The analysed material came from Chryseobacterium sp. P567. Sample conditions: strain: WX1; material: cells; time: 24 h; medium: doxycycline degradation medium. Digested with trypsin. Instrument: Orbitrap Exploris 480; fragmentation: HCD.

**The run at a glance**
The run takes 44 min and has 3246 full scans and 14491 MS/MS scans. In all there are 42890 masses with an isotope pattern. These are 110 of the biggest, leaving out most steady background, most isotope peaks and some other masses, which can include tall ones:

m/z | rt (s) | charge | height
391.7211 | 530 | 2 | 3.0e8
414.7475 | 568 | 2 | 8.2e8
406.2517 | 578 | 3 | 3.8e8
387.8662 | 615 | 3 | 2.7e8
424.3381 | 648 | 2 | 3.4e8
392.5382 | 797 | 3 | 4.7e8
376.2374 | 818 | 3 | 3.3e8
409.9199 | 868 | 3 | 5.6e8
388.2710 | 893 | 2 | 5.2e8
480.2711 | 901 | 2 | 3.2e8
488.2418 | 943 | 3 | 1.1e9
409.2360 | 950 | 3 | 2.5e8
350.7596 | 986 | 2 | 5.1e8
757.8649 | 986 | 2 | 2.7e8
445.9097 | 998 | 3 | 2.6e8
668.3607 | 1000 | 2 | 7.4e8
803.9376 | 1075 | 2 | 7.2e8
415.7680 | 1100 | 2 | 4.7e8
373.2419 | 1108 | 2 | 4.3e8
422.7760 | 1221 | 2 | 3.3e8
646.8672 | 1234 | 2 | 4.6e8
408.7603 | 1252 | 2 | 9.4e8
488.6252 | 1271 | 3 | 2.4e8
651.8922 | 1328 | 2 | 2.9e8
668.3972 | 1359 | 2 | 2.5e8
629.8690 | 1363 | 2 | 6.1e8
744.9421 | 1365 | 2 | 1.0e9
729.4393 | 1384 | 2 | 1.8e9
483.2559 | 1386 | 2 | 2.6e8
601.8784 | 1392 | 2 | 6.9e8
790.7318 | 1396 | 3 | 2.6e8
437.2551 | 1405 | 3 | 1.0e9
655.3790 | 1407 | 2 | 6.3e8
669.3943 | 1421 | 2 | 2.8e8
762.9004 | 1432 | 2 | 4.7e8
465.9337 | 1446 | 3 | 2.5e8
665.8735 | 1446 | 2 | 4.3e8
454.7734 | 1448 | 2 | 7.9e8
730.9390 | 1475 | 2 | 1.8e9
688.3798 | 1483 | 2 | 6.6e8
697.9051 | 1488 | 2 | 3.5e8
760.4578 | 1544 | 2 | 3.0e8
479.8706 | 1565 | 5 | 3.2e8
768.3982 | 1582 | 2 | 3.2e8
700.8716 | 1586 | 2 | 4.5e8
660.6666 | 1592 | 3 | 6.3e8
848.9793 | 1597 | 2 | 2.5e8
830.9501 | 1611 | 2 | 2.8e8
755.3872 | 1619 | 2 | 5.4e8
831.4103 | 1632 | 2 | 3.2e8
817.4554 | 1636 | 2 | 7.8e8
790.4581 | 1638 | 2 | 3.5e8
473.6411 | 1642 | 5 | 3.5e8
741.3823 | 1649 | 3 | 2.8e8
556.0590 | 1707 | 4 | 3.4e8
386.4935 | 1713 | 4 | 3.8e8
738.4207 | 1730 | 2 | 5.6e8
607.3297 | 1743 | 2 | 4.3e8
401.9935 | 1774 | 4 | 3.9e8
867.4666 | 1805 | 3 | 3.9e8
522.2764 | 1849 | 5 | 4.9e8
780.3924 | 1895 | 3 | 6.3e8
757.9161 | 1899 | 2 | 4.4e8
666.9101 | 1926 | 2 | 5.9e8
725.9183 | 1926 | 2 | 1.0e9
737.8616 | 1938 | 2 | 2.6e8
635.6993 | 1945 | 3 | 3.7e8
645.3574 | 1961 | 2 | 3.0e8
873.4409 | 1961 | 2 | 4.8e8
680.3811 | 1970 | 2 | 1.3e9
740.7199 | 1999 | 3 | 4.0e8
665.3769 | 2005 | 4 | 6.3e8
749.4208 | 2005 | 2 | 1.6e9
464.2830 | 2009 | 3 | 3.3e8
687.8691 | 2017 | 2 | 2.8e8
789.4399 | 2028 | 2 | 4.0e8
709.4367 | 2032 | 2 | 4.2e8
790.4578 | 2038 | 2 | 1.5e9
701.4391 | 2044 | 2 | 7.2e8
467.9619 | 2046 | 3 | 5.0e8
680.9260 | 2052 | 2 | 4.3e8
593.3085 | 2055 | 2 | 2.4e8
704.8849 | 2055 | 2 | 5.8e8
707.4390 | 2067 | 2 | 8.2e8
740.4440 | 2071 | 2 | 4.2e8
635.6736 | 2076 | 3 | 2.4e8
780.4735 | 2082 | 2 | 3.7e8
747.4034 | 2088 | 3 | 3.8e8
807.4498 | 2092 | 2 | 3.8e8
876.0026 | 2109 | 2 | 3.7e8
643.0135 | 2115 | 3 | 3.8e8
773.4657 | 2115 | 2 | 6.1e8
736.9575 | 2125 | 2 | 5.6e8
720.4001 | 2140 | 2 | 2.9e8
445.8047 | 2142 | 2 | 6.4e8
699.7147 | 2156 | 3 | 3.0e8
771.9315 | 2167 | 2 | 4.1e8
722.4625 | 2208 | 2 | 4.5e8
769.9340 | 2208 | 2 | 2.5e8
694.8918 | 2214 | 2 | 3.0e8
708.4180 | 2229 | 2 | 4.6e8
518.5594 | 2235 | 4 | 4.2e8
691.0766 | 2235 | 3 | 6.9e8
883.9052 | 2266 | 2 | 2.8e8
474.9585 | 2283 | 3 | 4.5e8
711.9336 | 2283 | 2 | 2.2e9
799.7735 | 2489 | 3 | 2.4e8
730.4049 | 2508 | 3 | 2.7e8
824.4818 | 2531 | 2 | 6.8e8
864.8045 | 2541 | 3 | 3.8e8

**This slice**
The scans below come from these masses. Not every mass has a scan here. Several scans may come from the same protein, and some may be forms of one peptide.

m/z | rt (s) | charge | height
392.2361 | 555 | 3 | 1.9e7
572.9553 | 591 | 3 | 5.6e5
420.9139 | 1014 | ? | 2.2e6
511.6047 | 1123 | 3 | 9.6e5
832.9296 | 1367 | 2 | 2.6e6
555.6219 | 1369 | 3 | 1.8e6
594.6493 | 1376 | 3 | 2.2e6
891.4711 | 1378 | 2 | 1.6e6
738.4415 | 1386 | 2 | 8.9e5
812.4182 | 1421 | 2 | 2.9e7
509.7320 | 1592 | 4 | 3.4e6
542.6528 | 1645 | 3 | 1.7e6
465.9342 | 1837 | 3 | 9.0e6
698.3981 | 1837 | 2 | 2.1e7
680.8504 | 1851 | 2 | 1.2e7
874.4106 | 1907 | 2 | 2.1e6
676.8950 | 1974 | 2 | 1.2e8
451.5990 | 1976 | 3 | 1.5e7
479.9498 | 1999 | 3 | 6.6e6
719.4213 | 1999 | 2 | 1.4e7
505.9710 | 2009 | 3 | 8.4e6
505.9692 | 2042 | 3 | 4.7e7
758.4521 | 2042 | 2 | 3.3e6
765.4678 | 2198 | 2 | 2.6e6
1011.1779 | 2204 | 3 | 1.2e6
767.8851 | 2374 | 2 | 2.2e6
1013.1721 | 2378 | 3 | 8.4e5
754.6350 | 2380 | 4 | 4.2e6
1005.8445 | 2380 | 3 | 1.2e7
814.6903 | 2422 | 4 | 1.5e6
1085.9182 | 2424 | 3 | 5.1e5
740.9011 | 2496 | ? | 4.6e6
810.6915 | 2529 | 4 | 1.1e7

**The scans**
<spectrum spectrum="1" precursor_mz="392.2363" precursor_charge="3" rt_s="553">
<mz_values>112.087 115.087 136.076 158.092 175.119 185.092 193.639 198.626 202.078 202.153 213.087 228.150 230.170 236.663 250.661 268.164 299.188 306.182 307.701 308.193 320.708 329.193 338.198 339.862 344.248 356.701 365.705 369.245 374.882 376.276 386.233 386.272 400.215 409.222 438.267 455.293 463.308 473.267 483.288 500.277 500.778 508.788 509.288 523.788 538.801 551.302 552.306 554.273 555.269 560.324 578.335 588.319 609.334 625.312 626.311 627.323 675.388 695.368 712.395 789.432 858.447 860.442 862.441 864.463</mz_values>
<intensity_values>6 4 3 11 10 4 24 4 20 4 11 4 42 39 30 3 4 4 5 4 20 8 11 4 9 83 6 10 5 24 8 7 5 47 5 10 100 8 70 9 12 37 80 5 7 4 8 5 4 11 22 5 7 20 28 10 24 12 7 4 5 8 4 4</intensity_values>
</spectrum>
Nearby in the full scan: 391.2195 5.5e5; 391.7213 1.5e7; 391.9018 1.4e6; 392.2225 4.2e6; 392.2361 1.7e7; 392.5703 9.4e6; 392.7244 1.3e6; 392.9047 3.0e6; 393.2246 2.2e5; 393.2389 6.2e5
Marked peaks: 376.276 [y(1)]; 463.308 [y(2)]; 578.335 [y(3)]; 675.388 [y(4)]; 338.198 [y(4)^2]; 789.432 [y(6)]; 386.272 [b(1)]; 193.639 [b(1)^2]; 250.661 [b(3)^2]; 299.188 [b(4)^2]; 712.395 [b(5)]; 356.701 [b(5)^2]; 400.215 [b(6)^2]; 560.324 [y(3)-H2O]; 329.193 [y(4)-H2O^2]; 483.288 [b(3)-NH3]; 695.368 [b(5)-NH3]; 386.233 [precursor-H2O^3]; 185.092 [PD-CO internal]; 213.087 [PD internal]; 112.087 [immonium R-NH3]; 230.170 [cleaved tag]
Assignment: [+229.1629]-RGGPDSK[+229.1629] 65%

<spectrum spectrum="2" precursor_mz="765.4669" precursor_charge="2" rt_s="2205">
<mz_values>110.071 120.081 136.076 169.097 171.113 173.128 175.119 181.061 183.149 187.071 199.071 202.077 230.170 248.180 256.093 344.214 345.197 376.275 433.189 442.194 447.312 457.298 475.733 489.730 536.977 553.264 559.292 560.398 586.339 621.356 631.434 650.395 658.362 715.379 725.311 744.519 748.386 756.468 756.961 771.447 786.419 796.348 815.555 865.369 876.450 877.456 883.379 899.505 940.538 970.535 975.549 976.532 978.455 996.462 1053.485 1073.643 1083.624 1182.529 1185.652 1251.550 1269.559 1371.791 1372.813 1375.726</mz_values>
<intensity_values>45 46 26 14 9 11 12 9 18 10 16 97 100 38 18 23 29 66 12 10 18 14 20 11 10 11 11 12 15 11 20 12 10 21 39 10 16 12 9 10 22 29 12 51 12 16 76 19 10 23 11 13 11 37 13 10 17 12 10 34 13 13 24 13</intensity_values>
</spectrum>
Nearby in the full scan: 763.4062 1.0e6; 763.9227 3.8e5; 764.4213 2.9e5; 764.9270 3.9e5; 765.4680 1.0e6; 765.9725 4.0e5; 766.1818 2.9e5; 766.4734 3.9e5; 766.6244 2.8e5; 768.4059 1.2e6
Marked peaks: 376.275 [y(1)]; 447.312 [y(2)]; 560.398 [y(3)]; 631.434 [y(4)]; 744.519 [y(5)]; 815.555 [y(6)]; 1073.643 [y(8)]; 344.214 [b(1)]; 457.298 [b(2)]; 586.339 [b(3)]; 715.379 [b(4)]; 786.419 [b(5)]; 899.505 [b(6)]; 970.535 [b(7)]; 1083.624 [b(8)]; 756.468 [precursor-H2O^2]; 756.961 [precursor-NH3^2]; 230.170 [cleaved tag]
Assignment: [+229.1629]-NIEEAIAIAK[+229.1629] 99%
Protein: Acyl-CoA--6-aminopenicillanic acid acyl-transferase (EU348_12925, A0A411DU38, Chryseobacterium indologenes)

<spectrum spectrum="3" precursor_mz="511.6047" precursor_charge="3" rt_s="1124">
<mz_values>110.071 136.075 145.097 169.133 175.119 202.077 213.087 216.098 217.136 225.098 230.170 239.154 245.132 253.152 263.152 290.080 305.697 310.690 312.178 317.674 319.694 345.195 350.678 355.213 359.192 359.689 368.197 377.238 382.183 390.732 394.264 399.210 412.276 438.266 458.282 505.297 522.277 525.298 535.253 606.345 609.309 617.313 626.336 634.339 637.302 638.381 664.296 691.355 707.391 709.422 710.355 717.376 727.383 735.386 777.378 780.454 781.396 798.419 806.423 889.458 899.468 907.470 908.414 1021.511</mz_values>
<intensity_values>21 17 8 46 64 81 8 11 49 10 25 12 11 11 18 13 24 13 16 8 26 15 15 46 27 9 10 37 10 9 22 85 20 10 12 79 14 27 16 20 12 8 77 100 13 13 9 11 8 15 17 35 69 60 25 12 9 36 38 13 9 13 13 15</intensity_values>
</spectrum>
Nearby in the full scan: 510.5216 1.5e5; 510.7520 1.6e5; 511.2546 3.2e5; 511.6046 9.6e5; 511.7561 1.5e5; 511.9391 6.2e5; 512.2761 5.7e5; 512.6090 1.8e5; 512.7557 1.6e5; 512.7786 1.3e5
Marked peaks: 175.119 [y(1)]; 312.178 [y(2)]; 399.210 [y(3)]; 626.336 [y(5)]; 727.383 [y(6)]; 798.419 [y(7)]; 899.468 [y(8)]; 377.238 [b(1)]; 505.297 [b(2)]; 634.339 [b(3)]; 735.386 [b(4)]; 806.423 [b(5)]; 907.470 [b(6)]; 1021.511 [b(7)]; 382.183 [y(3)-NH3]; 609.309 [y(5)-NH3]; 710.355 [y(6)-NH3]; 781.396 [y(7)-NH3]; 617.313 [b(3)-NH3]; 717.376 [b(4)-H2O]; 889.458 [b(6)-H2O]; 606.345 [a(3)]; 707.391 [a(4)]; 216.098 [TN internal]; 225.098 [SH internal]; 110.071 [immonium H]; 230.170 [cleaved tag]
Assignment: [+229.1629]-FQETATNISHR 99%
Protein: Acyl-ACP desaturase (EG352_01820, A0A1Z3W039, Chryseobacterium indologenes)

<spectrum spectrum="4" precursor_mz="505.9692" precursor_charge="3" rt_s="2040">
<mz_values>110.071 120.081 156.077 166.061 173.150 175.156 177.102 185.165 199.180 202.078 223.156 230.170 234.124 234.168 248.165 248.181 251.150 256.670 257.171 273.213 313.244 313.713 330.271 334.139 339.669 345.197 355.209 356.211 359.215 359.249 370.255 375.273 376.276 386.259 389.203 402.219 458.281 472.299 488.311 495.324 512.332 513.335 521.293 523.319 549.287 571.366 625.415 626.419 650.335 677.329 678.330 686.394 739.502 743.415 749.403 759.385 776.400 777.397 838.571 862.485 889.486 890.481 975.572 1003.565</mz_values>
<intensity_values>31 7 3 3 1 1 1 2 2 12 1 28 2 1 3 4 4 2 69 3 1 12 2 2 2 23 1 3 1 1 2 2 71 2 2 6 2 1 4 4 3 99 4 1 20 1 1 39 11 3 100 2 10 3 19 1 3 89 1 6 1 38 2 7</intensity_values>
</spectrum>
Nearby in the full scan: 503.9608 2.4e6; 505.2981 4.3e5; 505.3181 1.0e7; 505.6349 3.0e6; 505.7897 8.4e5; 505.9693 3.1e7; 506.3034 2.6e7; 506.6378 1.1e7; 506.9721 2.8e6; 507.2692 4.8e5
Marked peaks: 376.276 [y(1)]; 513.335 [y(2)]; 257.171 [y(2)^2]; 626.419 [y(3)]; 313.713 [y(3)^2]; 739.502 [y(4)]; 370.255 [y(4)^2]; 838.571 [y(5)]; 345.197 [b(1)]; 402.219 [b(2)]; 549.287 [b(3)]; 678.330 [b(4)]; 777.397 [b(5)]; 890.481 [b(6)]; 1003.565 [b(7)]; 359.249 [y(1)-NH3]; 495.324 [y(2)-H2O]; 759.385 [b(5)-H2O]; 521.293 [a(3)]; 650.335 [a(4)]; 749.403 [a(5)]; 862.485 [a(6)]; 975.572 [a(7)]; 223.156 [IH-CO internal]; 251.150 [IH internal]; 334.139 [GFE internal]; 110.071 [immonium H]; 120.081 [immonium F]; 230.170 [cleaved tag]
Assignment: [+229.1629]-N[+0.9840]GFEVIIHK[+229.1629] 99%
Protein: Homoserine kinase (thrB, A0AAJ1R332, Chryseobacterium gambrini)

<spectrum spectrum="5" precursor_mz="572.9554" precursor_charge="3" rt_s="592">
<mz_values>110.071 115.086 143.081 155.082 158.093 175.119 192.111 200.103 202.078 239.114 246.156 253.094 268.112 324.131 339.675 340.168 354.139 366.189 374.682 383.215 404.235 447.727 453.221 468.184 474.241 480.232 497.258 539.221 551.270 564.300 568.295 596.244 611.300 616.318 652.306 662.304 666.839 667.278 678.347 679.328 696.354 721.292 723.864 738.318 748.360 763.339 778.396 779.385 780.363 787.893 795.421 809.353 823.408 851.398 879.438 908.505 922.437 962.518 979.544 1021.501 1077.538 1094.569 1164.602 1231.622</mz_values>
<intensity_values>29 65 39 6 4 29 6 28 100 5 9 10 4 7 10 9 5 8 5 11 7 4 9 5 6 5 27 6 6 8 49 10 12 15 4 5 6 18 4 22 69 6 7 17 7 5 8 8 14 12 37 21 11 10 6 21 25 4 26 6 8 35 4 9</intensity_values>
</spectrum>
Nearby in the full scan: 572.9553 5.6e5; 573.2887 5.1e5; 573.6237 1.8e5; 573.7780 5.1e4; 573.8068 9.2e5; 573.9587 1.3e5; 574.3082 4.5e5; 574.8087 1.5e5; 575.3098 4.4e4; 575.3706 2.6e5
Marked peaks: 175.119 [y(1)]; 246.156 [y(2)]; 383.215 [y(3)]; 192.111 [y(3)^2]; 497.258 [y(4)]; 568.295 [y(5)]; 696.354 [y(6)]; 795.421 [y(7)]; 908.505 [y(8)]; 979.544 [y(9)]; 1094.569 [y(10)]; 1231.622 [y(11)]; 616.318 [y(11)^2]; 666.839 [y(12)^2]; 723.864 [y(13)^2]; 787.893 [y(15)^2]; 823.408 [y(16)^2]; 143.081 [b(2)]; 200.103 [b(3)]; 738.318 [b(8)]; 809.353 [b(9)]; 922.437 [b(10)]; 1021.501 [b(11)]; 158.093 [y(1)-NH3]; 366.189 [y(3)-NH3]; 480.232 [y(4)-NH3]; 551.270 [y(5)-NH3]; 679.328 [y(6)-NH3]; 340.168 [y(6)-NH3^2]; 778.396 [y(7)-NH3]; 962.518 [y(9)-NH3]; 1077.538 [y(10)-NH3]; 779.385 [y(15)-NH3^2]; 721.292 [b(8)-NH3]; 115.086 [a(2)]; 239.114 [TH internal]; 253.094 [HD internal]; 324.131 [HDA internal]; 354.139 [THD internal]; 468.184 [NTHD internal]; 110.071 [immonium H]
Assignment: AAGANTHDALVQANHAR 99%
Protein: Efflux RND transporter permease subunit (EU348_15835, A0A411DQD1, Chryseobacterium indologenes)

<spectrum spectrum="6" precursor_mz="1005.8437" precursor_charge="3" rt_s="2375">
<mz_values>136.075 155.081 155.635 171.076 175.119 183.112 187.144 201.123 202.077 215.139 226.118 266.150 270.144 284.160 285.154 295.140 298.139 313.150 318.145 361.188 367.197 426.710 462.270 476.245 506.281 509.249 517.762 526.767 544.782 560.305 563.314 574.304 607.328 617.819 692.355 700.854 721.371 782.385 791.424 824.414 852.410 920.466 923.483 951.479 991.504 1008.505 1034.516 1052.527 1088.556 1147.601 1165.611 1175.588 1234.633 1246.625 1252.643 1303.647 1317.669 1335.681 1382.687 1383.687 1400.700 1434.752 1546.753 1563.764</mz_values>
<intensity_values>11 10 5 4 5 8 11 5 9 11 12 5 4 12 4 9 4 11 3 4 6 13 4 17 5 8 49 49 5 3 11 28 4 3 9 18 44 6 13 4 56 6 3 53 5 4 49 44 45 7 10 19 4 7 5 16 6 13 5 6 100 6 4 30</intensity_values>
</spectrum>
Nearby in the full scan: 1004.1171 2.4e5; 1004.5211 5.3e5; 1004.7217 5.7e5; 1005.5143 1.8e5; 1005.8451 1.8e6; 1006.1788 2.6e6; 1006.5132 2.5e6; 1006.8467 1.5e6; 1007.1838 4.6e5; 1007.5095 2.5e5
Marked peaks: 175.119 [y(1)]; 462.270 [y(4)]; 563.314 [y(5)]; 692.355 [y(6)]; 791.424 [y(7)]; 920.466 [y(8)]; 991.504 [y(9)]; 1088.556 [y(10)]; 544.782 [y(10)^2]; 1175.588 [y(11)]; 1246.625 [y(12)]; 1303.647 [y(13)]; 1400.700 [y(14)]; 700.854 [y(14)^2]; 1563.764 [y(15)]; 782.385 [y(15)^2]; 506.281 [b(2)]; 607.328 [b(3)]; 721.371 [b(4)]; 852.410 [b(5)]; 951.479 [b(6)]; 1052.527 [b(7)]; 1165.611 [b(8)]; 1252.643 [b(9)]; 1382.687 [y(14)-H2O]; 1034.516 [b(7)-H2O]; 1147.601 [b(8)-H2O]; 1234.633 [b(9)-H2O]; 1335.681 [b(10)-H2O]; 1434.752 [b(11)-H2O]; 824.414 [a(5)]; 923.483 [a(6)]; 155.081 [PG internal]; 183.112 [VT-H2O internal]; 187.144 [TI-CO internal]; 201.123 [VT internal]; 215.139 [TI internal]; 226.118 [PGA internal]; 298.139 [PAE internal]; 313.150 [PGAS internal]; 318.145 [YPG internal]; 136.075 [immonium Y]; 1383.687 [y(14)-H2O iso1]
Assignment: [+229.1629]-FETNMVTISTVYPGASPAEVETSVTR 99%
Protein: Efflux RND transporter permease subunit (EU348_15835, A0A411DQD1, Chryseobacterium indologenes)

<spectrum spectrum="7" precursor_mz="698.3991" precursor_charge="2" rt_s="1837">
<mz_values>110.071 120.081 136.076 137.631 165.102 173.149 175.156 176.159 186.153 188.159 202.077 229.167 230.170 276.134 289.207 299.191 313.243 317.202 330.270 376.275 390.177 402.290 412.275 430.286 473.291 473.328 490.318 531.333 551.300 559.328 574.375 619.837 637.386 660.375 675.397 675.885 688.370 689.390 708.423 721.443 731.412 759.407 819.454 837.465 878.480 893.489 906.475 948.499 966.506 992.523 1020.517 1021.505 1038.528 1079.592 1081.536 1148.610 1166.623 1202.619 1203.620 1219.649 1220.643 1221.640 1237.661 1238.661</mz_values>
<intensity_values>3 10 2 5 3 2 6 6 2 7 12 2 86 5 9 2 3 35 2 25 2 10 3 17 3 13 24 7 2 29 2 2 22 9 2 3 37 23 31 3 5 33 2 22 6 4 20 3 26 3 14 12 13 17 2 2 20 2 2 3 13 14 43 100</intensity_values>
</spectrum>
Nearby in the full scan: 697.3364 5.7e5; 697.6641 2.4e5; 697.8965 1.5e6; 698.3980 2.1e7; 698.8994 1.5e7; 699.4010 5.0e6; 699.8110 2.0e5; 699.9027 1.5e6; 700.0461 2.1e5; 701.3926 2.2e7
Marked peaks: 376.275 [y(1)]; 490.318 [y(2)]; 637.386 [y(3)]; 708.423 [y(4)]; 837.465 [y(5)]; 966.506 [y(6)]; 1079.592 [y(7)]; 317.202 [b(1)]; 430.286 [b(2)]; 559.328 [b(3)]; 688.370 [b(4)]; 759.407 [b(5)]; 906.475 [b(6)]; 1020.517 [b(7)]; 473.291 [y(2)-NH3]; 819.454 [y(5)-H2O]; 948.499 [y(6)-H2O]; 412.275 [b(2)-H2O]; 289.207 [a(1)]; 402.290 [a(2)]; 531.333 [a(3)]; 660.375 [a(4)]; 731.412 [a(5)]; 878.480 [a(6)]; 992.523 [a(7)]; 689.390 [precursor-H2O^2]; 120.081 [immonium F]; 230.170 [cleaved tag]
Assignment: [+229.1629]-SIEEAFNK[+229.1629] 99%
Protein: DUF4403 family protein (EU348_06115, A0A411DKA0, Chryseobacterium indologenes)

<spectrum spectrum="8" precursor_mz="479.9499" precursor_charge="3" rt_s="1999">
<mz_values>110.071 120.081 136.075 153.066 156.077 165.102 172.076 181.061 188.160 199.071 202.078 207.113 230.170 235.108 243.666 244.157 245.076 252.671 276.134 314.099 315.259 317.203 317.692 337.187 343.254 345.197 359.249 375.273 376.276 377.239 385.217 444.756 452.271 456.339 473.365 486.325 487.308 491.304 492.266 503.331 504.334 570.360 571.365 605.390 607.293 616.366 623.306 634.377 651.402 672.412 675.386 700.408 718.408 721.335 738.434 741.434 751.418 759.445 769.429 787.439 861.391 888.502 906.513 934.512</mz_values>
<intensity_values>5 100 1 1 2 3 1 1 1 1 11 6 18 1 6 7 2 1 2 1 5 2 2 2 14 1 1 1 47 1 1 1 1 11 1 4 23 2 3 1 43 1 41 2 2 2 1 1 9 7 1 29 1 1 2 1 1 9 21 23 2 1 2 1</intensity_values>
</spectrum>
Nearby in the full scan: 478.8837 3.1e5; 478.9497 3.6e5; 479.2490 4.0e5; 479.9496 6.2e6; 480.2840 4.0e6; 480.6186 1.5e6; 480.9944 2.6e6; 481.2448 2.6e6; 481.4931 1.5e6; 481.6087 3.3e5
Marked peaks: 376.276 [y(1)]; 504.334 [y(2)]; 252.671 [y(2)^2]; 651.402 [y(3)]; 738.434 [y(4)]; 343.254 [b(1)]; 456.339 [b(2)]; 571.365 [b(3)]; 700.408 [b(4)]; 787.439 [b(5)]; 934.512 [b(6)]; 359.249 [y(1)-NH3]; 486.325 [y(2)-H2O]; 487.308 [y(2)-NH3]; 244.157 [y(2)-NH3^2]; 634.377 [y(3)-NH3]; 317.692 [y(3)-NH3^2]; 769.429 [b(5)-H2O]; 315.259 [a(1)]; 672.412 [a(4)]; 759.445 [a(5)]; 906.513 [a(6)]; 207.113 [SF-CO internal]; 235.108 [SF internal]; 245.076 [DE internal]; 276.134 [FQ internal]; 120.081 [immonium F]; 230.170 [cleaved tag]
Assignment: [+229.1629]-ILDESFQK[+229.1629] 99%
Protein: DUF2891 domain-containing protein (EU348_09310, A0A411DLY0, Chryseobacterium indologenes)

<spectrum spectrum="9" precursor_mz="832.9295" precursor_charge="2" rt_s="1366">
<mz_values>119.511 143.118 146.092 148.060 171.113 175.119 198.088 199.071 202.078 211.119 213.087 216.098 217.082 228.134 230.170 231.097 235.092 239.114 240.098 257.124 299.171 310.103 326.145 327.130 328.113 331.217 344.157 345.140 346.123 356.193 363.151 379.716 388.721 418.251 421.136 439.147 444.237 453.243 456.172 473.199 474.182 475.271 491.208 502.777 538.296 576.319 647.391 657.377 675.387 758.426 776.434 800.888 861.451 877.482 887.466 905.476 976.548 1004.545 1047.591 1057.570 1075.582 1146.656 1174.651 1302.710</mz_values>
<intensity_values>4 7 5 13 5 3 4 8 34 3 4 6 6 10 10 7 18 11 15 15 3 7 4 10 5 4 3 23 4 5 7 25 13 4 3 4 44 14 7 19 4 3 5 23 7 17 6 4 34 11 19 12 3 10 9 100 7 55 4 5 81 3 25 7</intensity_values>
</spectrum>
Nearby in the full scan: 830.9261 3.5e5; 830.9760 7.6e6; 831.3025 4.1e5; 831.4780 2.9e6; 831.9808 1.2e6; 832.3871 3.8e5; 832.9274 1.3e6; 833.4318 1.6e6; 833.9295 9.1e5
Marked peaks: 148.060 [y(1)]; 235.092 [y(2)]; 363.151 [y(3)]; 491.208 [y(4)]; 331.217 [b(1)]; 418.251 [b(2)]; 475.271 [b(3)]; 576.319 [b(4)]; 675.387 [b(5)]; 776.434 [b(6)]; 905.476 [b(7)]; 1004.545 [b(8)]; 1075.582 [b(9)]; 1174.651 [b(10)]; 1302.710 [b(11)]; 217.082 [y(2)-H2O]; 345.140 [y(3)-H2O]; 346.123 [y(3)-NH3]; 473.199 [y(4)-H2O]; 474.182 [y(4)-NH3]; 657.377 [b(5)-H2O]; 758.426 [b(6)-H2O]; 887.466 [b(7)-H2O]; 1057.570 [b(9)-H2O]; 647.391 [a(5)]; 877.482 [a(7)]; 976.548 [a(8)]; 1047.591 [a(9)]; 1146.656 [a(10)]; 143.118 [VA-CO internal]; 171.113 [VA internal]; 198.088 [QS-H2O internal]; 213.087 [TE-H2O internal]; 216.098 [QS internal]; 228.134 [VQ internal]; 231.097 [TE internal]; 257.124 [QQ internal]; 299.171 [AVQ internal]; 326.145 [QQS-H2O internal]; 344.157 [QQS internal]; 356.193 [VQQ internal]; 230.170 [cleaved tag]
Assignment: [+229.1629]-TSGTVTEVAVQQSE 99%
Protein: Efflux transporter outer membrane subunit (EU348_22150, A0A411DTT7, Chryseobacterium indologenes)

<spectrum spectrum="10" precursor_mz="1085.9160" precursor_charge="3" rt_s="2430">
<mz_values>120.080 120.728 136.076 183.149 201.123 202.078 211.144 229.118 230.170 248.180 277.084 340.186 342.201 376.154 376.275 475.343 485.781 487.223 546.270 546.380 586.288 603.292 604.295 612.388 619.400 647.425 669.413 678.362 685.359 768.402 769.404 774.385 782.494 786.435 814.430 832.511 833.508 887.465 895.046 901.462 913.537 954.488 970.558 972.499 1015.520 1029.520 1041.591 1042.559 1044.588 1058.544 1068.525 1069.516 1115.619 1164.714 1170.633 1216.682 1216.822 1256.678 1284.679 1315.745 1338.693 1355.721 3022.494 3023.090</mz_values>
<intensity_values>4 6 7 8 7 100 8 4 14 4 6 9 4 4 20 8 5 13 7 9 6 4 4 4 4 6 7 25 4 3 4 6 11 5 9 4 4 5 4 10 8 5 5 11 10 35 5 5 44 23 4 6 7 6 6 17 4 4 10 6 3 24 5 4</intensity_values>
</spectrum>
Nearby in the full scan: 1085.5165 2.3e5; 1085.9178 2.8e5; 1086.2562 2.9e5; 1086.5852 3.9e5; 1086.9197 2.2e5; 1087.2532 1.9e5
Marked peaks: 376.275 [y(1)]; 475.343 [y(2)]; 546.380 [y(3)]; 647.425 [y(4)]; 832.511 [y(6)]; 1044.588 [y(8)]; 1115.619 [y(9)]; 1216.682 [y(10)]; 1315.745 [y(11)]; 612.388 [b(4)]; 669.413 [b(5)]; 782.494 [b(6)]; 913.537 [b(7)]; 970.558 [b(8)]; 1041.591 [b(9)]; 1170.633 [b(10)]; 1284.679 [b(11)]; 1355.721 [b(12)]; 1338.693 [b(12)-NH3]; 1256.678 [a(11)]; 340.186 [PIE internal]; 376.154 [EM[+15.9949]V internal]; 487.223 [PIEM[+15.9949] internal]; 586.288 [PIEM[+15.9949]V internal]; 685.359 [PIEM[+15.9949]VV internal]; 230.170 [cleaved tag]; 833.508 [y(6) iso1]
Assignment: [+229.1629]-TAPIGIMGAENAPIEM[+15.9949]VVTAPDNATAVK[+229.1629] 99%
Protein: Efflux RND transporter permease subunit (EU348_15835, A0A411DQD1, Chryseobacterium indologenes)

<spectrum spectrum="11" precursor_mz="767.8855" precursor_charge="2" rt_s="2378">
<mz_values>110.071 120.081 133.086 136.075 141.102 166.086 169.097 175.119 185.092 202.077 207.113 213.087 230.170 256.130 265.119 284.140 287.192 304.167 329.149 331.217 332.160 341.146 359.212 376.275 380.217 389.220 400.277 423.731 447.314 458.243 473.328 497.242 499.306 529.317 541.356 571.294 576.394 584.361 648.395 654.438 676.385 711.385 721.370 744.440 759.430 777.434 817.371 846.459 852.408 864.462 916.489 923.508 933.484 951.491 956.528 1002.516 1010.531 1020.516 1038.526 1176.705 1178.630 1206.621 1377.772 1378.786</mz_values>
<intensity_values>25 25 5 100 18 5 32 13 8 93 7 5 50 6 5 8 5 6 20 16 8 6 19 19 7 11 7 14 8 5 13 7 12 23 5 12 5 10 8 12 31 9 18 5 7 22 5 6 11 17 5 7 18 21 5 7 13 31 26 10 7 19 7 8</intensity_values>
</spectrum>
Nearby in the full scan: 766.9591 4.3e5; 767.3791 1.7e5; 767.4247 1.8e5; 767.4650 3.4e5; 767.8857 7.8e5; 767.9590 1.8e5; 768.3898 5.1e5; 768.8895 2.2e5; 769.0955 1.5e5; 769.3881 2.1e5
Marked peaks: 166.086 [y(1)]; 329.149 [y(2)]; 497.242 [y(4)]; 287.192 [b(1)]; 400.277 [b(2)]; 529.317 [b(3)]; 676.385 [b(4)]; 777.434 [b(5)]; 864.462 [b(6)]; 951.491 [b(7)]; 1038.526 [b(8)]; 1206.621 [b(10)]; 759.430 [b(5)-H2O]; 846.459 [b(6)-H2O]; 933.484 [b(7)-H2O]; 1020.516 [b(8)-H2O]; 648.395 [a(4)]; 923.508 [a(7)]; 1010.531 [a(8)]; 1178.630 [a(10)]; 256.130 [SPA internal]; 332.160 [PAY internal]; 120.081 [immonium F]; 136.075 [immonium Y]; 230.170 [cleaved tag]
Assignment: [+229.1629]-GIEFTSSSPAYF 99%
Protein: SIMPL domain-containing protein (EU348_19810, A0A411DSE7, Chryseobacterium indologenes)

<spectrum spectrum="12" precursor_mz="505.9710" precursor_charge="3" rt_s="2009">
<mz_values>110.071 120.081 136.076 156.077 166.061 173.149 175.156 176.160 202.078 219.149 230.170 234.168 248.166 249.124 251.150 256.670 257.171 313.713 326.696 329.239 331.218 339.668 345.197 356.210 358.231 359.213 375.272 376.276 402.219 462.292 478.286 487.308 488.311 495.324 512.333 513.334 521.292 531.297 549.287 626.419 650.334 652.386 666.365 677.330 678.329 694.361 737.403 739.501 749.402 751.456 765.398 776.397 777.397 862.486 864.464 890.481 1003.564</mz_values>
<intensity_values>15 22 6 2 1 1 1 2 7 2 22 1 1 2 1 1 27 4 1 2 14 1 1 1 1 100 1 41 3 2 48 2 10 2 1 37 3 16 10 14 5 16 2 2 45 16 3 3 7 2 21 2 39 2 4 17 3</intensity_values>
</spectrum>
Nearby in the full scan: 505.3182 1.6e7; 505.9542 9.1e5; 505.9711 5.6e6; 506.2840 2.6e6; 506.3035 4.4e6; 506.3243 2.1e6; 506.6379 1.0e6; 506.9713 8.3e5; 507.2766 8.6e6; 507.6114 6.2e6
The same precursor as scan 4. Shared peaks include that scan's b(6), b(7), y(1), y(2), y(2)^2, y(3), y(3)^2 and y(4).
Marked peaks: 376.276 [y(1)]; 513.334 [y(2)]; 257.171 [y(2)^2]; 626.419 [y(3)]; 313.713 [y(3)^2]; 739.501 [y(4)]; 345.197 [b(1)]; 402.219 [b(2)]; 549.287 [b(3)]; 678.329 [b(4)]; 777.397 [b(5)]; 890.481 [b(6)]; 1003.564 [b(7)]; 495.324 [y(2)-H2O]; 521.292 [a(3)]; 650.334 [a(4)]; 749.402 [a(5)]; 862.486 [a(6)]; 251.150 [IH internal]; 110.071 [immonium H]; 120.081 [immonium F]; 230.170 [cleaved tag]
Assignment: [+229.1629]-N[+0.9840]GFEVIIHK[+229.1629] 99%
Protein: Homoserine kinase (thrB, A0AAJ1R332, Chryseobacterium gambrini)

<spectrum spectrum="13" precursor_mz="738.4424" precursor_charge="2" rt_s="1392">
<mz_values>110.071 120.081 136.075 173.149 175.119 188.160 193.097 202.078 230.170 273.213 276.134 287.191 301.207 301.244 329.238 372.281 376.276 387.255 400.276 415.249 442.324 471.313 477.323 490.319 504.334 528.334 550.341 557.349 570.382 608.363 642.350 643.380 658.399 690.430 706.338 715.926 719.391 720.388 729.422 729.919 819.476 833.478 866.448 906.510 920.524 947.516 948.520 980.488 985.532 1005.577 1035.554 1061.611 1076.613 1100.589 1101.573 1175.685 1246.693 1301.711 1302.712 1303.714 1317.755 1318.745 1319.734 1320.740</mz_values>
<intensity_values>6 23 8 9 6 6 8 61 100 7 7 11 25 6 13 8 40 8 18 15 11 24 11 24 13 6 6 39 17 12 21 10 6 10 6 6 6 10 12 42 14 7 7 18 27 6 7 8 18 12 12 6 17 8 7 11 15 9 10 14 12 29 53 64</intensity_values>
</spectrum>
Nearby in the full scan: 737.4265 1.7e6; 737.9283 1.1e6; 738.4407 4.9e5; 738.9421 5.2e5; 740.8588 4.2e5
Marked peaks: 376.276 [y(1)]; 504.334 [y(2)]; 690.430 [y(4)]; 819.476 [y(5)]; 906.510 [y(6)]; 1005.577 [y(7)]; 1076.613 [y(8)]; 1175.685 [y(9)]; 301.207 [b(1)]; 400.276 [b(2)]; 471.313 [b(3)]; 570.382 [b(4)]; 273.213 [a(1)]; 372.281 [a(2)]; 230.170 [cleaved tag]
Assignment: [+229.1629]-AVAVSESVQK[+229.1629] 99%
Protein: Efflux RND transporter permease subunit (EU348_15835, A0A411DQD1, Chryseobacterium indologenes)

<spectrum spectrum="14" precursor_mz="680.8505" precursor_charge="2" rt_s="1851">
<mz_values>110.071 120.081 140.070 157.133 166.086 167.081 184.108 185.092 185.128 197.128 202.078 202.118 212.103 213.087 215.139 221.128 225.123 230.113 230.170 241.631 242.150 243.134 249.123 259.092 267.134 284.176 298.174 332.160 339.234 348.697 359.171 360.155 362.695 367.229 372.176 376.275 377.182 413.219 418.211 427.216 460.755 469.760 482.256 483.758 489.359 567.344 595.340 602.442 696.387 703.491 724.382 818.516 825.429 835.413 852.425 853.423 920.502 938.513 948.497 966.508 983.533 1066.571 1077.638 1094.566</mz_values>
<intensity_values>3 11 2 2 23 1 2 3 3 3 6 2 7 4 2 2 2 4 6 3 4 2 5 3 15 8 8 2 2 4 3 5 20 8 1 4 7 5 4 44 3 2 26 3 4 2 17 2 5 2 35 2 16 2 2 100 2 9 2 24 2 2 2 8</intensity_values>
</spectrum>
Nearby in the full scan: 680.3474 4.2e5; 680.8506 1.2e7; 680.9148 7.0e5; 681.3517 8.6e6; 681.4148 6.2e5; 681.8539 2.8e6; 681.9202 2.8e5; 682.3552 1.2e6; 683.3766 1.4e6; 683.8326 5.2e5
Marked peaks: 166.086 [y(1)]; 267.134 [y(2)]; 367.229 [b(1)]; 482.256 [b(2)]; 595.340 [b(3)]; 724.382 [b(4)]; 362.695 [b(4)^2]; 853.423 [b(5)]; 427.216 [b(5)^2]; 966.508 [b(6)]; 483.758 [b(6)^2]; 1094.566 [b(7)]; 249.123 [y(2)-H2O]; 377.182 [y(3)-H2O]; 835.413 [b(5)-H2O]; 418.211 [b(5)-H2O^2]; 948.497 [b(6)-H2O]; 339.234 [a(1)]; 567.344 [a(3)]; 696.387 [a(4)]; 825.429 [a(5)]; 938.513 [a(6)]; 1066.571 [a(7)]; 202.118 [QT-CO internal]; 212.103 [QT-H2O internal]; 215.139 [LE-CO internal]; 225.123 [LE-H2O internal]; 230.113 [QT internal]; 242.150 [IQ internal]; 243.134 [LE internal]; 259.092 [EE internal]; 372.176 [LEE internal]; 110.071 [immonium H]; 120.081 [immonium F]; 230.170 [cleaved tag]
Assignment: [+229.1629]-HDLEEIQTF 99%
Protein: Acyl-ACP desaturase (EG352_01820, A0A1Z3W039, Chryseobacterium indologenes)

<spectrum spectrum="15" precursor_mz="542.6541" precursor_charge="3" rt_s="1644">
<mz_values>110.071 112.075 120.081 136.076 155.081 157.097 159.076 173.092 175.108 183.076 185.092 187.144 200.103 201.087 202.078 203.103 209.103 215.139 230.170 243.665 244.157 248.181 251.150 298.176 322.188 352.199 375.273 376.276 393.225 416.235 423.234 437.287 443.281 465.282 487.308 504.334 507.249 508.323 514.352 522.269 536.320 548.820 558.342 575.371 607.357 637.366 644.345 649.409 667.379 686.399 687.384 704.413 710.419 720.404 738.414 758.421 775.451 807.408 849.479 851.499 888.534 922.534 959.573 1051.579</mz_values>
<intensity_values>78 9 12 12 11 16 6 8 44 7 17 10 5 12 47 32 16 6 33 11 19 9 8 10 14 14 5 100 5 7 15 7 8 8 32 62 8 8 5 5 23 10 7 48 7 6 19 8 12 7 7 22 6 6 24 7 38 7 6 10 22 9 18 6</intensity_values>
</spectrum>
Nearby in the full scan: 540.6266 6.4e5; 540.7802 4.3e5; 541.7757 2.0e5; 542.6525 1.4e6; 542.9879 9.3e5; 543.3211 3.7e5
Marked peaks: 376.276 [y(1)]; 504.334 [y(2)]; 575.371 [y(3)]; 704.413 [y(4)]; 775.451 [y(5)]; 888.534 [y(6)]; 959.573 [y(7)]; 548.820 [y(8)^2]; 203.103 [b(2)]; 667.379 [b(6)]; 738.414 [b(7)]; 851.499 [b(8)]; 922.534 [b(9)]; 1051.579 [b(10)]; 487.308 [y(2)-NH3]; 244.157 [y(2)-NH3^2]; 558.342 [y(3)-NH3]; 686.399 [y(4)-H2O]; 687.384 [y(4)-NH3]; 758.421 [y(5)-NH3]; 185.092 [b(2)-H2O]; 298.176 [b(3)-H2O]; 720.404 [b(7)-H2O]; 175.108 [a(2)]; 710.419 [a(7)]; 173.092 [AE-CO internal]; 183.076 [AE-H2O internal]; 187.144 [TL-CO internal]; 200.103 [AQ internal]; 201.087 [AE internal]; 209.103 [HA internal]; 215.139 [TL internal]; 251.150 [LH internal]; 322.188 [LHA internal]; 352.199 [TLH internal]; 393.225 [HAIA internal]; 423.234 [TLHA internal]; 465.282 [LTLH internal]; 110.071 [immonium H]; 230.170 [cleaved tag]
Assignment: TTLTLHAIAEAQK[+229.1629] 99%
Protein: Protein RecA (recA, A0A411DKG0, Chryseobacterium indologenes)

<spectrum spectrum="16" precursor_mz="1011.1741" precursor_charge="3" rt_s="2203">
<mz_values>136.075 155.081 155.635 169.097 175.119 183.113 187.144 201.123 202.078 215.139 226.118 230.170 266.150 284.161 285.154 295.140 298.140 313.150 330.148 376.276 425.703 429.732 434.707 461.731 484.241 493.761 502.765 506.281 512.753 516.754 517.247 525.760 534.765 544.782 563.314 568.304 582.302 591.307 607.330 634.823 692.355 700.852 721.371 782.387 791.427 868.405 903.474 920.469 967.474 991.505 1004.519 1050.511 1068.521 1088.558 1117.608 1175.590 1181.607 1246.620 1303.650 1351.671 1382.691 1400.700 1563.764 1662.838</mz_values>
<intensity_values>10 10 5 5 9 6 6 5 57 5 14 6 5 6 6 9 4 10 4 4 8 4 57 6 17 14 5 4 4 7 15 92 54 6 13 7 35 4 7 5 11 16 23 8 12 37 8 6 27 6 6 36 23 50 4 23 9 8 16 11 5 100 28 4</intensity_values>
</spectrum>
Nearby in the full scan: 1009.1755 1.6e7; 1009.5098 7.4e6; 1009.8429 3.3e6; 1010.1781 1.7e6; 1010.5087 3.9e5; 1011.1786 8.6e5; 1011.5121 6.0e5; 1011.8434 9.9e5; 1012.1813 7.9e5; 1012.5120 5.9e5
Against scan 6, the neutral mass is about 15.99 Da heavier. The peaks in common include that scan's y(10)^2, y(11), y(12), y(13), y(14), y(14)^2, y(15) and y(15)^2. Shifted by that mass: that scan's b(5) to 868.405, b(6) to 967.474, b(7) to 1068.521, b(8) to 1181.607.
Marked peaks: 175.119 [y(1)]; 563.314 [y(5)]; 692.355 [y(6)]; 791.427 [y(7)]; 920.469 [y(8)]; 991.505 [y(9)]; 1088.558 [y(10)]; 544.782 [y(10)^2]; 1175.590 [y(11)]; 1246.620 [y(12)]; 1303.650 [y(13)]; 1400.700 [y(14)]; 700.852 [y(14)^2]; 1563.764 [y(15)]; 782.387 [y(15)^2]; 1662.838 [y(16)]; 506.281 [b(2)]; 607.330 [b(3)]; 721.371 [b(4)]; 868.405 [b(5)]; 967.474 [b(6)]; 1068.521 [b(7)]; 1181.607 [b(8)]; 1382.691 [y(14)-H2O]; 903.474 [b(6)-CH4SO]; 1004.519 [b(7)-CH4SO]; 1050.511 [b(7)-H2O]; 1117.608 [b(8)-CH4SO]; 1351.671 [b(10)-H2O]; 155.081 [PG internal]; 169.097 [PA internal]; 183.113 [VT-H2O internal]; 187.144 [TI-CO internal]; 201.123 [VT internal]; 215.139 [TI internal]; 226.118 [PGA internal]; 298.140 [PAE internal]; 313.150 [PGAS internal]; 136.075 [immonium Y]; 230.170 [cleaved tag]
Assignment: [+229.1629]-FETNM[+15.9949]VTISTVYPGASPAEVETSVTR 99%
Protein: Efflux RND transporter permease subunit (EU348_15835, A0A411DQD1, Chryseobacterium indologenes)

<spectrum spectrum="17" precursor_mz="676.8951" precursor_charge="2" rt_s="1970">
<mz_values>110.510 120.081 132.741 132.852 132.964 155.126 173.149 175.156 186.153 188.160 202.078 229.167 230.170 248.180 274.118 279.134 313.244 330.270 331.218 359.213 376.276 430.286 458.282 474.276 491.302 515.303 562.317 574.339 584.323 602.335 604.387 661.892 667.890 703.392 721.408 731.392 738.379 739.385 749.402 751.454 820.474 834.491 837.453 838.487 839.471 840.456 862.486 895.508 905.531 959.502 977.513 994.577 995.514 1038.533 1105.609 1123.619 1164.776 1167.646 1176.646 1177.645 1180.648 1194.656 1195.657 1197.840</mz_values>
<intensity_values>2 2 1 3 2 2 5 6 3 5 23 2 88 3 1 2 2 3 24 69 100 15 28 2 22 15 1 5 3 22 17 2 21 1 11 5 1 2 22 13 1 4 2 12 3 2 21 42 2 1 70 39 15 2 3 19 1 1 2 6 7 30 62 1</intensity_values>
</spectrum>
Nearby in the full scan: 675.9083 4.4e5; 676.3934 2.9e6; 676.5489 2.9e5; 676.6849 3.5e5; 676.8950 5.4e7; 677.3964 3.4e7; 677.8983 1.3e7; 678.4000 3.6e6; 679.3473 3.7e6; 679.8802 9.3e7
Marked peaks: 376.276 [y(1)]; 491.302 [y(2)]; 604.387 [y(3)]; 751.454 [y(4)]; 838.487 [y(5)]; 895.508 [y(6)]; 994.577 [y(7)]; 359.213 [b(1)]; 458.282 [b(2)]; 515.303 [b(3)]; 602.335 [b(4)]; 749.402 [b(5)]; 862.486 [b(6)]; 977.513 [b(7)]; 474.276 [y(2)-NH3]; 820.474 [y(5)-H2O]; 584.323 [b(4)-H2O]; 731.392 [b(5)-H2O]; 959.502 [b(7)-H2O]; 331.218 [a(1)]; 430.286 [a(2)]; 574.339 [a(4)]; 721.408 [a(5)]; 834.491 [a(6)]; 667.890 [precursor-H2O^2]; 120.081 [immonium F]; 230.170 [cleaved tag]
Assignment: [+229.1629]-EVGSFLDK[+229.1629] 99%
Protein: a variant or close relative of Acyl-ACP desaturase (EG352_01820, A0A1Z3W039, Chryseobacterium indologenes)

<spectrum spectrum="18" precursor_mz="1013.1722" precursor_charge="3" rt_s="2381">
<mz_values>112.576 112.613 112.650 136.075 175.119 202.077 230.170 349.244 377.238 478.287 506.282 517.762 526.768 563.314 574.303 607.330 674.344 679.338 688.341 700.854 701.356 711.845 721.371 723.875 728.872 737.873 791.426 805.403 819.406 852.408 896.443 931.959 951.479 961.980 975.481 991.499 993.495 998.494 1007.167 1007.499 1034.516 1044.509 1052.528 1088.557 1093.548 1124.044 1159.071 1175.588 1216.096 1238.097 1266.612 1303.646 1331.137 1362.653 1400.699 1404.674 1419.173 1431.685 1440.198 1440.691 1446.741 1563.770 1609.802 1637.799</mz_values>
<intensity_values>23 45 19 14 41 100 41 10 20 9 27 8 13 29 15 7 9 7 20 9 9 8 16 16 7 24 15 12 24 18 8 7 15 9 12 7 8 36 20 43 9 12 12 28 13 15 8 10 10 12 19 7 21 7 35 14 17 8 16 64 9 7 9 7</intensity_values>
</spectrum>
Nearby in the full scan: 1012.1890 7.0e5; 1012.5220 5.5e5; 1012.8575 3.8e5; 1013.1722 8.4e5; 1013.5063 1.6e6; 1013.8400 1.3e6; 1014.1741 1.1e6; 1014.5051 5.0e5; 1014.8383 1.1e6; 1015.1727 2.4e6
Marked peaks: nothing assigned
Assignment: unassigned

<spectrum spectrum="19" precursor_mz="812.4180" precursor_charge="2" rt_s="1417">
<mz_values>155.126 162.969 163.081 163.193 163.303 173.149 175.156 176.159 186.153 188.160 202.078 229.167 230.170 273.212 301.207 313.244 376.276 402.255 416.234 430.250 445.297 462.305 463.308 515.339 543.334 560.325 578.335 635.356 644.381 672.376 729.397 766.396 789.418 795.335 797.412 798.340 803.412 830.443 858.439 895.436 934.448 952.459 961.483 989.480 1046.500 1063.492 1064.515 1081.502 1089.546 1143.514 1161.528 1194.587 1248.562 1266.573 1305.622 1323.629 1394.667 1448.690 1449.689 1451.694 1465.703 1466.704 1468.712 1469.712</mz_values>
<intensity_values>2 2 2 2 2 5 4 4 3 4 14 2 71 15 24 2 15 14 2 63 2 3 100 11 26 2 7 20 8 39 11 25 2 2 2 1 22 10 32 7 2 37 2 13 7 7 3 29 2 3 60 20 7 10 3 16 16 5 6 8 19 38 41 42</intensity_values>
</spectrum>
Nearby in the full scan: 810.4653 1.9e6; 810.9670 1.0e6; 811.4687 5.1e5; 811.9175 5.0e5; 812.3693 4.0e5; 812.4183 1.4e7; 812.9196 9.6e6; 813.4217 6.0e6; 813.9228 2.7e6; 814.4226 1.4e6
Marked peaks: 376.276 [y(1)]; 463.308 [y(2)]; 578.335 [y(3)]; 635.356 [y(4)]; 766.396 [y(5)]; 895.436 [y(6)]; 952.459 [y(7)]; 1081.502 [y(8)]; 1194.587 [y(9)]; 1323.629 [y(10)]; 301.207 [b(1)]; 430.250 [b(2)]; 543.334 [b(3)]; 672.376 [b(4)]; 729.397 [b(5)]; 858.439 [b(6)]; 989.480 [b(7)]; 1046.500 [b(8)]; 1161.528 [b(9)]; 1248.562 [b(10)]; 445.297 [y(2)-H2O]; 560.325 [y(3)-H2O]; 934.448 [y(7)-H2O]; 1063.492 [y(8)-H2O]; 1305.622 [y(10)-H2O]; 1143.514 [b(9)-H2O]; 273.212 [a(1)]; 402.255 [a(2)]; 515.339 [a(3)]; 644.381 [a(4)]; 830.443 [a(6)]; 961.483 [a(7)]; 803.412 [precursor-H2O^2]; 230.170 [cleaved tag]
Assignment: [+229.1629]-AEIEGEMGDSK[+229.1629] 99%
Protein: Protein RecA (recA, A0A411DKG0, Chryseobacterium indologenes)

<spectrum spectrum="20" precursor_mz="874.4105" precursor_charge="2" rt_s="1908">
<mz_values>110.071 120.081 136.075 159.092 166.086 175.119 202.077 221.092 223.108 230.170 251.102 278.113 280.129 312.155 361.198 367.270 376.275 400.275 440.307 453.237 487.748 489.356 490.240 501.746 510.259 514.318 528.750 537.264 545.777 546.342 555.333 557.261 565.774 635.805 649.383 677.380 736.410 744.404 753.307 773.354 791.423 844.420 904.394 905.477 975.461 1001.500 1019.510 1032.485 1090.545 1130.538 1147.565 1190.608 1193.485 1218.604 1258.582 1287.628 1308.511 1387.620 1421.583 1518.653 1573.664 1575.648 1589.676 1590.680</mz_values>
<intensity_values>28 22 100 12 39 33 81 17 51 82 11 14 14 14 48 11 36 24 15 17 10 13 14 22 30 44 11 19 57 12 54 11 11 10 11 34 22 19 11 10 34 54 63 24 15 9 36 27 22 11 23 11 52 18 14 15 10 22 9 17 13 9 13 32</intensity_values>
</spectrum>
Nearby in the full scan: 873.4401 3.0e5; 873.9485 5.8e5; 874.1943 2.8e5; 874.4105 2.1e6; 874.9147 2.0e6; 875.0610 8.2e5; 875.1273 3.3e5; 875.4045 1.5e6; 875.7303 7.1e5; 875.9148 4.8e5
Marked peaks: 175.119 [y(1)]; 361.198 [y(2)]; 490.240 [y(3)]; 773.354 [y(6)]; 904.394 [y(7)]; 1193.485 [y(10)]; 1308.511 [y(11)]; 1421.583 [y(12)]; 440.307 [b(2)]; 555.333 [b(3)]; 844.420 [b(6)]; 975.461 [b(7)]; 1032.485 [b(8)]; 1258.582 [b(10)]; 1387.620 [b(11)]; 159.092 [immonium W]; 230.170 [cleaved tag]
Assignment: [+229.1629]-PLDSSDMGPEEWR 99%
Protein: Asparaginase (EG352_19910, A0AAD0YYX1, Chryseobacterium indologenes)

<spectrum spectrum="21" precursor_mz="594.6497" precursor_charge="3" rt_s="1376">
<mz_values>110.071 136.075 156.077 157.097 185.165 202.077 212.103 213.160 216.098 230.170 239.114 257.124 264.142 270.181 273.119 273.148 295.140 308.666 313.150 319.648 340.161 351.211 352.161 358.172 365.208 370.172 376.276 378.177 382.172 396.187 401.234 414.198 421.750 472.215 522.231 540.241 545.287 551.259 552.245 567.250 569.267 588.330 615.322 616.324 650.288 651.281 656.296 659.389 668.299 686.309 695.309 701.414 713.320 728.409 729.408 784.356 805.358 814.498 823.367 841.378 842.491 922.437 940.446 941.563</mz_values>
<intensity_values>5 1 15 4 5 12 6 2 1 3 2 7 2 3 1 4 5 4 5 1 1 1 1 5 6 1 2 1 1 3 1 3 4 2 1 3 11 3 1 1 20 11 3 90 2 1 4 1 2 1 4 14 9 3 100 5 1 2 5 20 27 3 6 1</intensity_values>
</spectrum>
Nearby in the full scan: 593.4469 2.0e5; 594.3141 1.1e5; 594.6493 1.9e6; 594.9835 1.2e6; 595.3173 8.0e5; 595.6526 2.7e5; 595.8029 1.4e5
Marked peaks: 156.077 [y(1)]; 257.124 [y(2)]; 358.172 [y(3)]; 472.215 [y(4)]; 569.267 [y(5)]; 656.296 [y(6)]; 713.320 [y(7)]; 784.356 [y(8)]; 841.378 [y(9)]; 940.446 [y(10)]; 401.234 [b(2)]; 545.287 [b(4)]; 616.324 [b(5)]; 729.408 [b(6)]; 842.491 [b(7)]; 941.563 [b(8)]; 239.114 [y(2)-H2O]; 340.161 [y(3)-H2O]; 551.259 [y(5)-H2O]; 552.245 [y(5)-NH3]; 319.648 [y(6)-H2O^2]; 695.309 [y(7)-H2O]; 823.367 [y(9)-H2O]; 922.437 [y(10)-H2O]; 588.330 [a(5)]; 701.414 [a(6)]; 814.498 [a(7)]; 157.097 [VG internal]; 185.165 [IV-CO internal]; 212.103 [PN internal]; 213.160 [IV internal]; 216.098 [NT internal]; 270.181 [IVG internal]; 273.119 [GAGS internal]; 295.140 [PNT-H2O internal]; 313.150 [PNT internal]; 414.198 [PNTT internal]; 110.071 [immonium H]; 230.170 [cleaved tag]
Assignment: [+229.1629]-GNSGAIIVGAGSPNTTH 99%
Protein: T9SS type A sorting domain-containing protein (EU348_20180, A0A411DSR9, Chryseobacterium indologenes)

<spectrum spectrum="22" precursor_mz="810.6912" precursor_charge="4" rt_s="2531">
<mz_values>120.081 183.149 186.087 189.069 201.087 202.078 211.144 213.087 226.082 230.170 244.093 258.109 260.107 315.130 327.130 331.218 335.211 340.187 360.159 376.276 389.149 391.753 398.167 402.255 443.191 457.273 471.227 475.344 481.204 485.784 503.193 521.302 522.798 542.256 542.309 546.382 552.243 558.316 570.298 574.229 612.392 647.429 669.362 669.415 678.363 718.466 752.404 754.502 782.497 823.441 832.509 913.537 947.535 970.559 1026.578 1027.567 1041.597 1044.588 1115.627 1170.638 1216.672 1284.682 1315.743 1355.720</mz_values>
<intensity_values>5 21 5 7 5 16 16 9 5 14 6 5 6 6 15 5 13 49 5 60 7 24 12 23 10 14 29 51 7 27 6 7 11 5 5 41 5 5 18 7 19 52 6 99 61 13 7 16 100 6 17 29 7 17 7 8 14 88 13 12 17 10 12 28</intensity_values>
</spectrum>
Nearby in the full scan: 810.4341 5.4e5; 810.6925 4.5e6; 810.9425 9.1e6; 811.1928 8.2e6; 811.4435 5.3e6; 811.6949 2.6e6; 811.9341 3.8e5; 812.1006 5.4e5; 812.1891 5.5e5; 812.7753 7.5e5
Against scan 10, the neutral mass is about 15.99 Da lighter. The peaks in common include scan 10's y(2), y(3), y(4), y(6), y(8), y(9), y(10) and y(11).
Marked peaks: 376.276 [y(1)]; 475.344 [y(2)]; 546.382 [y(3)]; 647.429 [y(4)]; 718.466 [y(5)]; 832.509 [y(6)]; 947.535 [y(7)]; 1044.588 [y(8)]; 522.798 [y(8)^2]; 1115.627 [y(9)]; 558.316 [y(9)^2]; 1216.672 [y(10)]; 1315.743 [y(11)]; 331.218 [b(1)]; 402.255 [b(2)]; 612.392 [b(4)]; 669.415 [b(5)]; 782.497 [b(6)]; 913.537 [b(7)]; 970.559 [b(8)]; 1041.597 [b(9)]; 1170.638 [b(10)]; 1284.682 [b(11)]; 1355.720 [b(12)]; 1026.578 [y(8)-H2O]; 1027.567 [y(8)-NH3]; 754.502 [a(6)]; 183.149 [PI-CO internal]; 186.087 [NA internal]; 189.069 [MG internal]; 201.087 [AE internal]; 211.144 [PI internal]; 213.087 [PD internal]; 226.082 [EN-H2O internal]; 244.093 [EN internal]; 258.109 [GAE internal]; 260.107 [MGA internal]; 315.130 [AEN internal]; 327.130 [PDN internal]; 340.187 [PIE internal]; 360.159 [EMV internal]; 389.149 [MGAE internal]; 398.167 [APDN internal]; 471.227 [PIEM internal]; 570.298 [PIEMV internal]; 669.362 [PIEMVV internal]; 230.170 [cleaved tag]
Assignment: [+229.1629]-TAPIGIMGAENAPIEMVVTAPDNATAVK[+229.1629] 99%
Protein: Efflux RND transporter permease subunit (EU348_15835, A0A411DQD1, Chryseobacterium indologenes)

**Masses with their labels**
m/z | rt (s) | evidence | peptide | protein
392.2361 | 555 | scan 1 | [+229.1629]-RGGPDSK[+229.1629] (uncertain) | -
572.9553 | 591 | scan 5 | AAGANTHDALVQANHAR | Efflux RND transporter permease subunit (A0A411DQD1)
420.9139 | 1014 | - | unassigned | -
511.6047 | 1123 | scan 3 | [+229.1629]-FQETATNISHR | Acyl-ACP desaturase (A0A1Z3W039)
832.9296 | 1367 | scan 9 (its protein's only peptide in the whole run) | [+229.1629]-TSGTVTEVAVQQSE | Efflux transporter outer membrane subunit (A0A411DTT7) (rests on one peptide)
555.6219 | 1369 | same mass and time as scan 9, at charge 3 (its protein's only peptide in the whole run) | [+229.1629]-TSGTVTEVAVQQSE | Efflux transporter outer membrane subunit (A0A411DTT7) (rests on one peptide)
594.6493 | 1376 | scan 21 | [+229.1629]-GNSGAIIVGAGSPNTTH | T9SS type A sorting domain-containing protein (A0A411DSR9)
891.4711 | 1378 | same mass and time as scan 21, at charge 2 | [+229.1629]-GNSGAIIVGAGSPNTTH | T9SS type A sorting domain-containing protein (A0A411DSR9)
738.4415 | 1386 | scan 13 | [+229.1629]-AVAVSESVQK[+229.1629] | Efflux RND transporter permease subunit (A0A411DQD1)
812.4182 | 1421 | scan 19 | [+229.1629]-AEIEGEMGDSK[+229.1629] | recA
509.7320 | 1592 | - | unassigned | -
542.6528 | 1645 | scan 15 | TTLTLHAIAEAQK[+229.1629] | recA
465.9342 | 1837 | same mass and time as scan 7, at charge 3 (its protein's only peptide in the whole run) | [+229.1629]-SIEEAFNK[+229.1629] | DUF4403 family protein (A0A411DKA0) (rests on one peptide)
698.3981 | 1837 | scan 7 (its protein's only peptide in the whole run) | [+229.1629]-SIEEAFNK[+229.1629] | DUF4403 family protein (A0A411DKA0) (rests on one peptide)
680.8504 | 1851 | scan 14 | [+229.1629]-HDLEEIQTF | Acyl-ACP desaturase (A0A1Z3W039)
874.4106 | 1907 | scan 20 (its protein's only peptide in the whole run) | [+229.1629]-PLDSSDMGPEEWR | Asparaginase (A0AAD0YYX1) (rests on one peptide)
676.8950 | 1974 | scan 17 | [+229.1629]-EVGSFLDK[+229.1629] | a variant or close relative of Acyl-ACP desaturase (A0A1Z3W039)
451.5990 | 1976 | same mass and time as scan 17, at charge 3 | [+229.1629]-EVGSFLDK[+229.1629] | a variant or close relative of Acyl-ACP desaturase (A0A1Z3W039)
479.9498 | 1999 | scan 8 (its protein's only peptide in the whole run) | [+229.1629]-ILDESFQK[+229.1629] | DUF2891 domain-containing protein (A0A411DLY0) (rests on one peptide)
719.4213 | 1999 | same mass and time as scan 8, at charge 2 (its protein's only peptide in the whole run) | [+229.1629]-ILDESFQK[+229.1629] | DUF2891 domain-containing protein (A0A411DLY0) (rests on one peptide)
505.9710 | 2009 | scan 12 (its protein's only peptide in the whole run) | [+229.1629]-N[+0.9840]GFEVIIHK[+229.1629] | thrB (rests on one peptide)
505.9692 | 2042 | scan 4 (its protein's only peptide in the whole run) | [+229.1629]-N[+0.9840]GFEVIIHK[+229.1629] | thrB (rests on one peptide)
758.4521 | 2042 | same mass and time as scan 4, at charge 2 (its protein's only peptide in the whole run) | [+229.1629]-N[+0.9840]GFEVIIHK[+229.1629] | thrB (rests on one peptide)
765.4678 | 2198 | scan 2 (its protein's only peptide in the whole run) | [+229.1629]-NIEEAIAIAK[+229.1629] | Acyl-CoA--6-aminopenicillanic acid acyl-transferase (A0A411DU38) (rests on one peptide)
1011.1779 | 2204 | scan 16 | [+229.1629]-FETNM[+15.9949]VTISTVYPGASPAEVETSVTR | Efflux RND transporter permease subunit (A0A411DQD1)
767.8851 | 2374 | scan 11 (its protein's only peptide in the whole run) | [+229.1629]-GIEFTSSSPAYF | SIMPL domain-containing protein (A0A411DSE7) (rests on one peptide)
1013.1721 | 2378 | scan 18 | unassigned | -
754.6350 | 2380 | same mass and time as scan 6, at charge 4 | [+229.1629]-FETNMVTISTVYPGASPAEVETSVTR | Efflux RND transporter permease subunit (A0A411DQD1)
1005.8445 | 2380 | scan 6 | [+229.1629]-FETNMVTISTVYPGASPAEVETSVTR | Efflux RND transporter permease subunit (A0A411DQD1)
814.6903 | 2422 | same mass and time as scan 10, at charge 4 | [+229.1629]-TAPIGIMGAENAPIEM[+15.9949]VVTAPDNATAVK[+229.1629] | Efflux RND transporter permease subunit (A0A411DQD1)
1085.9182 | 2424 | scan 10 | [+229.1629]-TAPIGIMGAENAPIEM[+15.9949]VVTAPDNATAVK[+229.1629] | Efflux RND transporter permease subunit (A0A411DQD1)
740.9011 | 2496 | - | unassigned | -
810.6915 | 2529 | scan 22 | [+229.1629]-TAPIGIMGAENAPIEMVVTAPDNATAVK[+229.1629] | Efflux RND transporter permease subunit (A0A411DQD1)

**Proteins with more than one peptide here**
- Scans 3, 14 and 17: 3 peptides of Acyl-ACP desaturase (EG352_01820, A0A1Z3W039, Chryseobacterium indologenes) or of its close relatives.
- Scans 5, 6, 10, 13, 16 and 22: 4 peptides of Efflux RND transporter permease subunit (EU348_15835, A0A411DQD1, Chryseobacterium indologenes). These scans cover residues 40-65, 292-301, 663-690 and 948-964 of its 1062 residues.
- Scans 15 and 19: 2 peptides of Protein RecA (recA, A0A411DKG0, Chryseobacterium indologenes). These scans cover residues 75-87 and 155-165 of its 333 residues.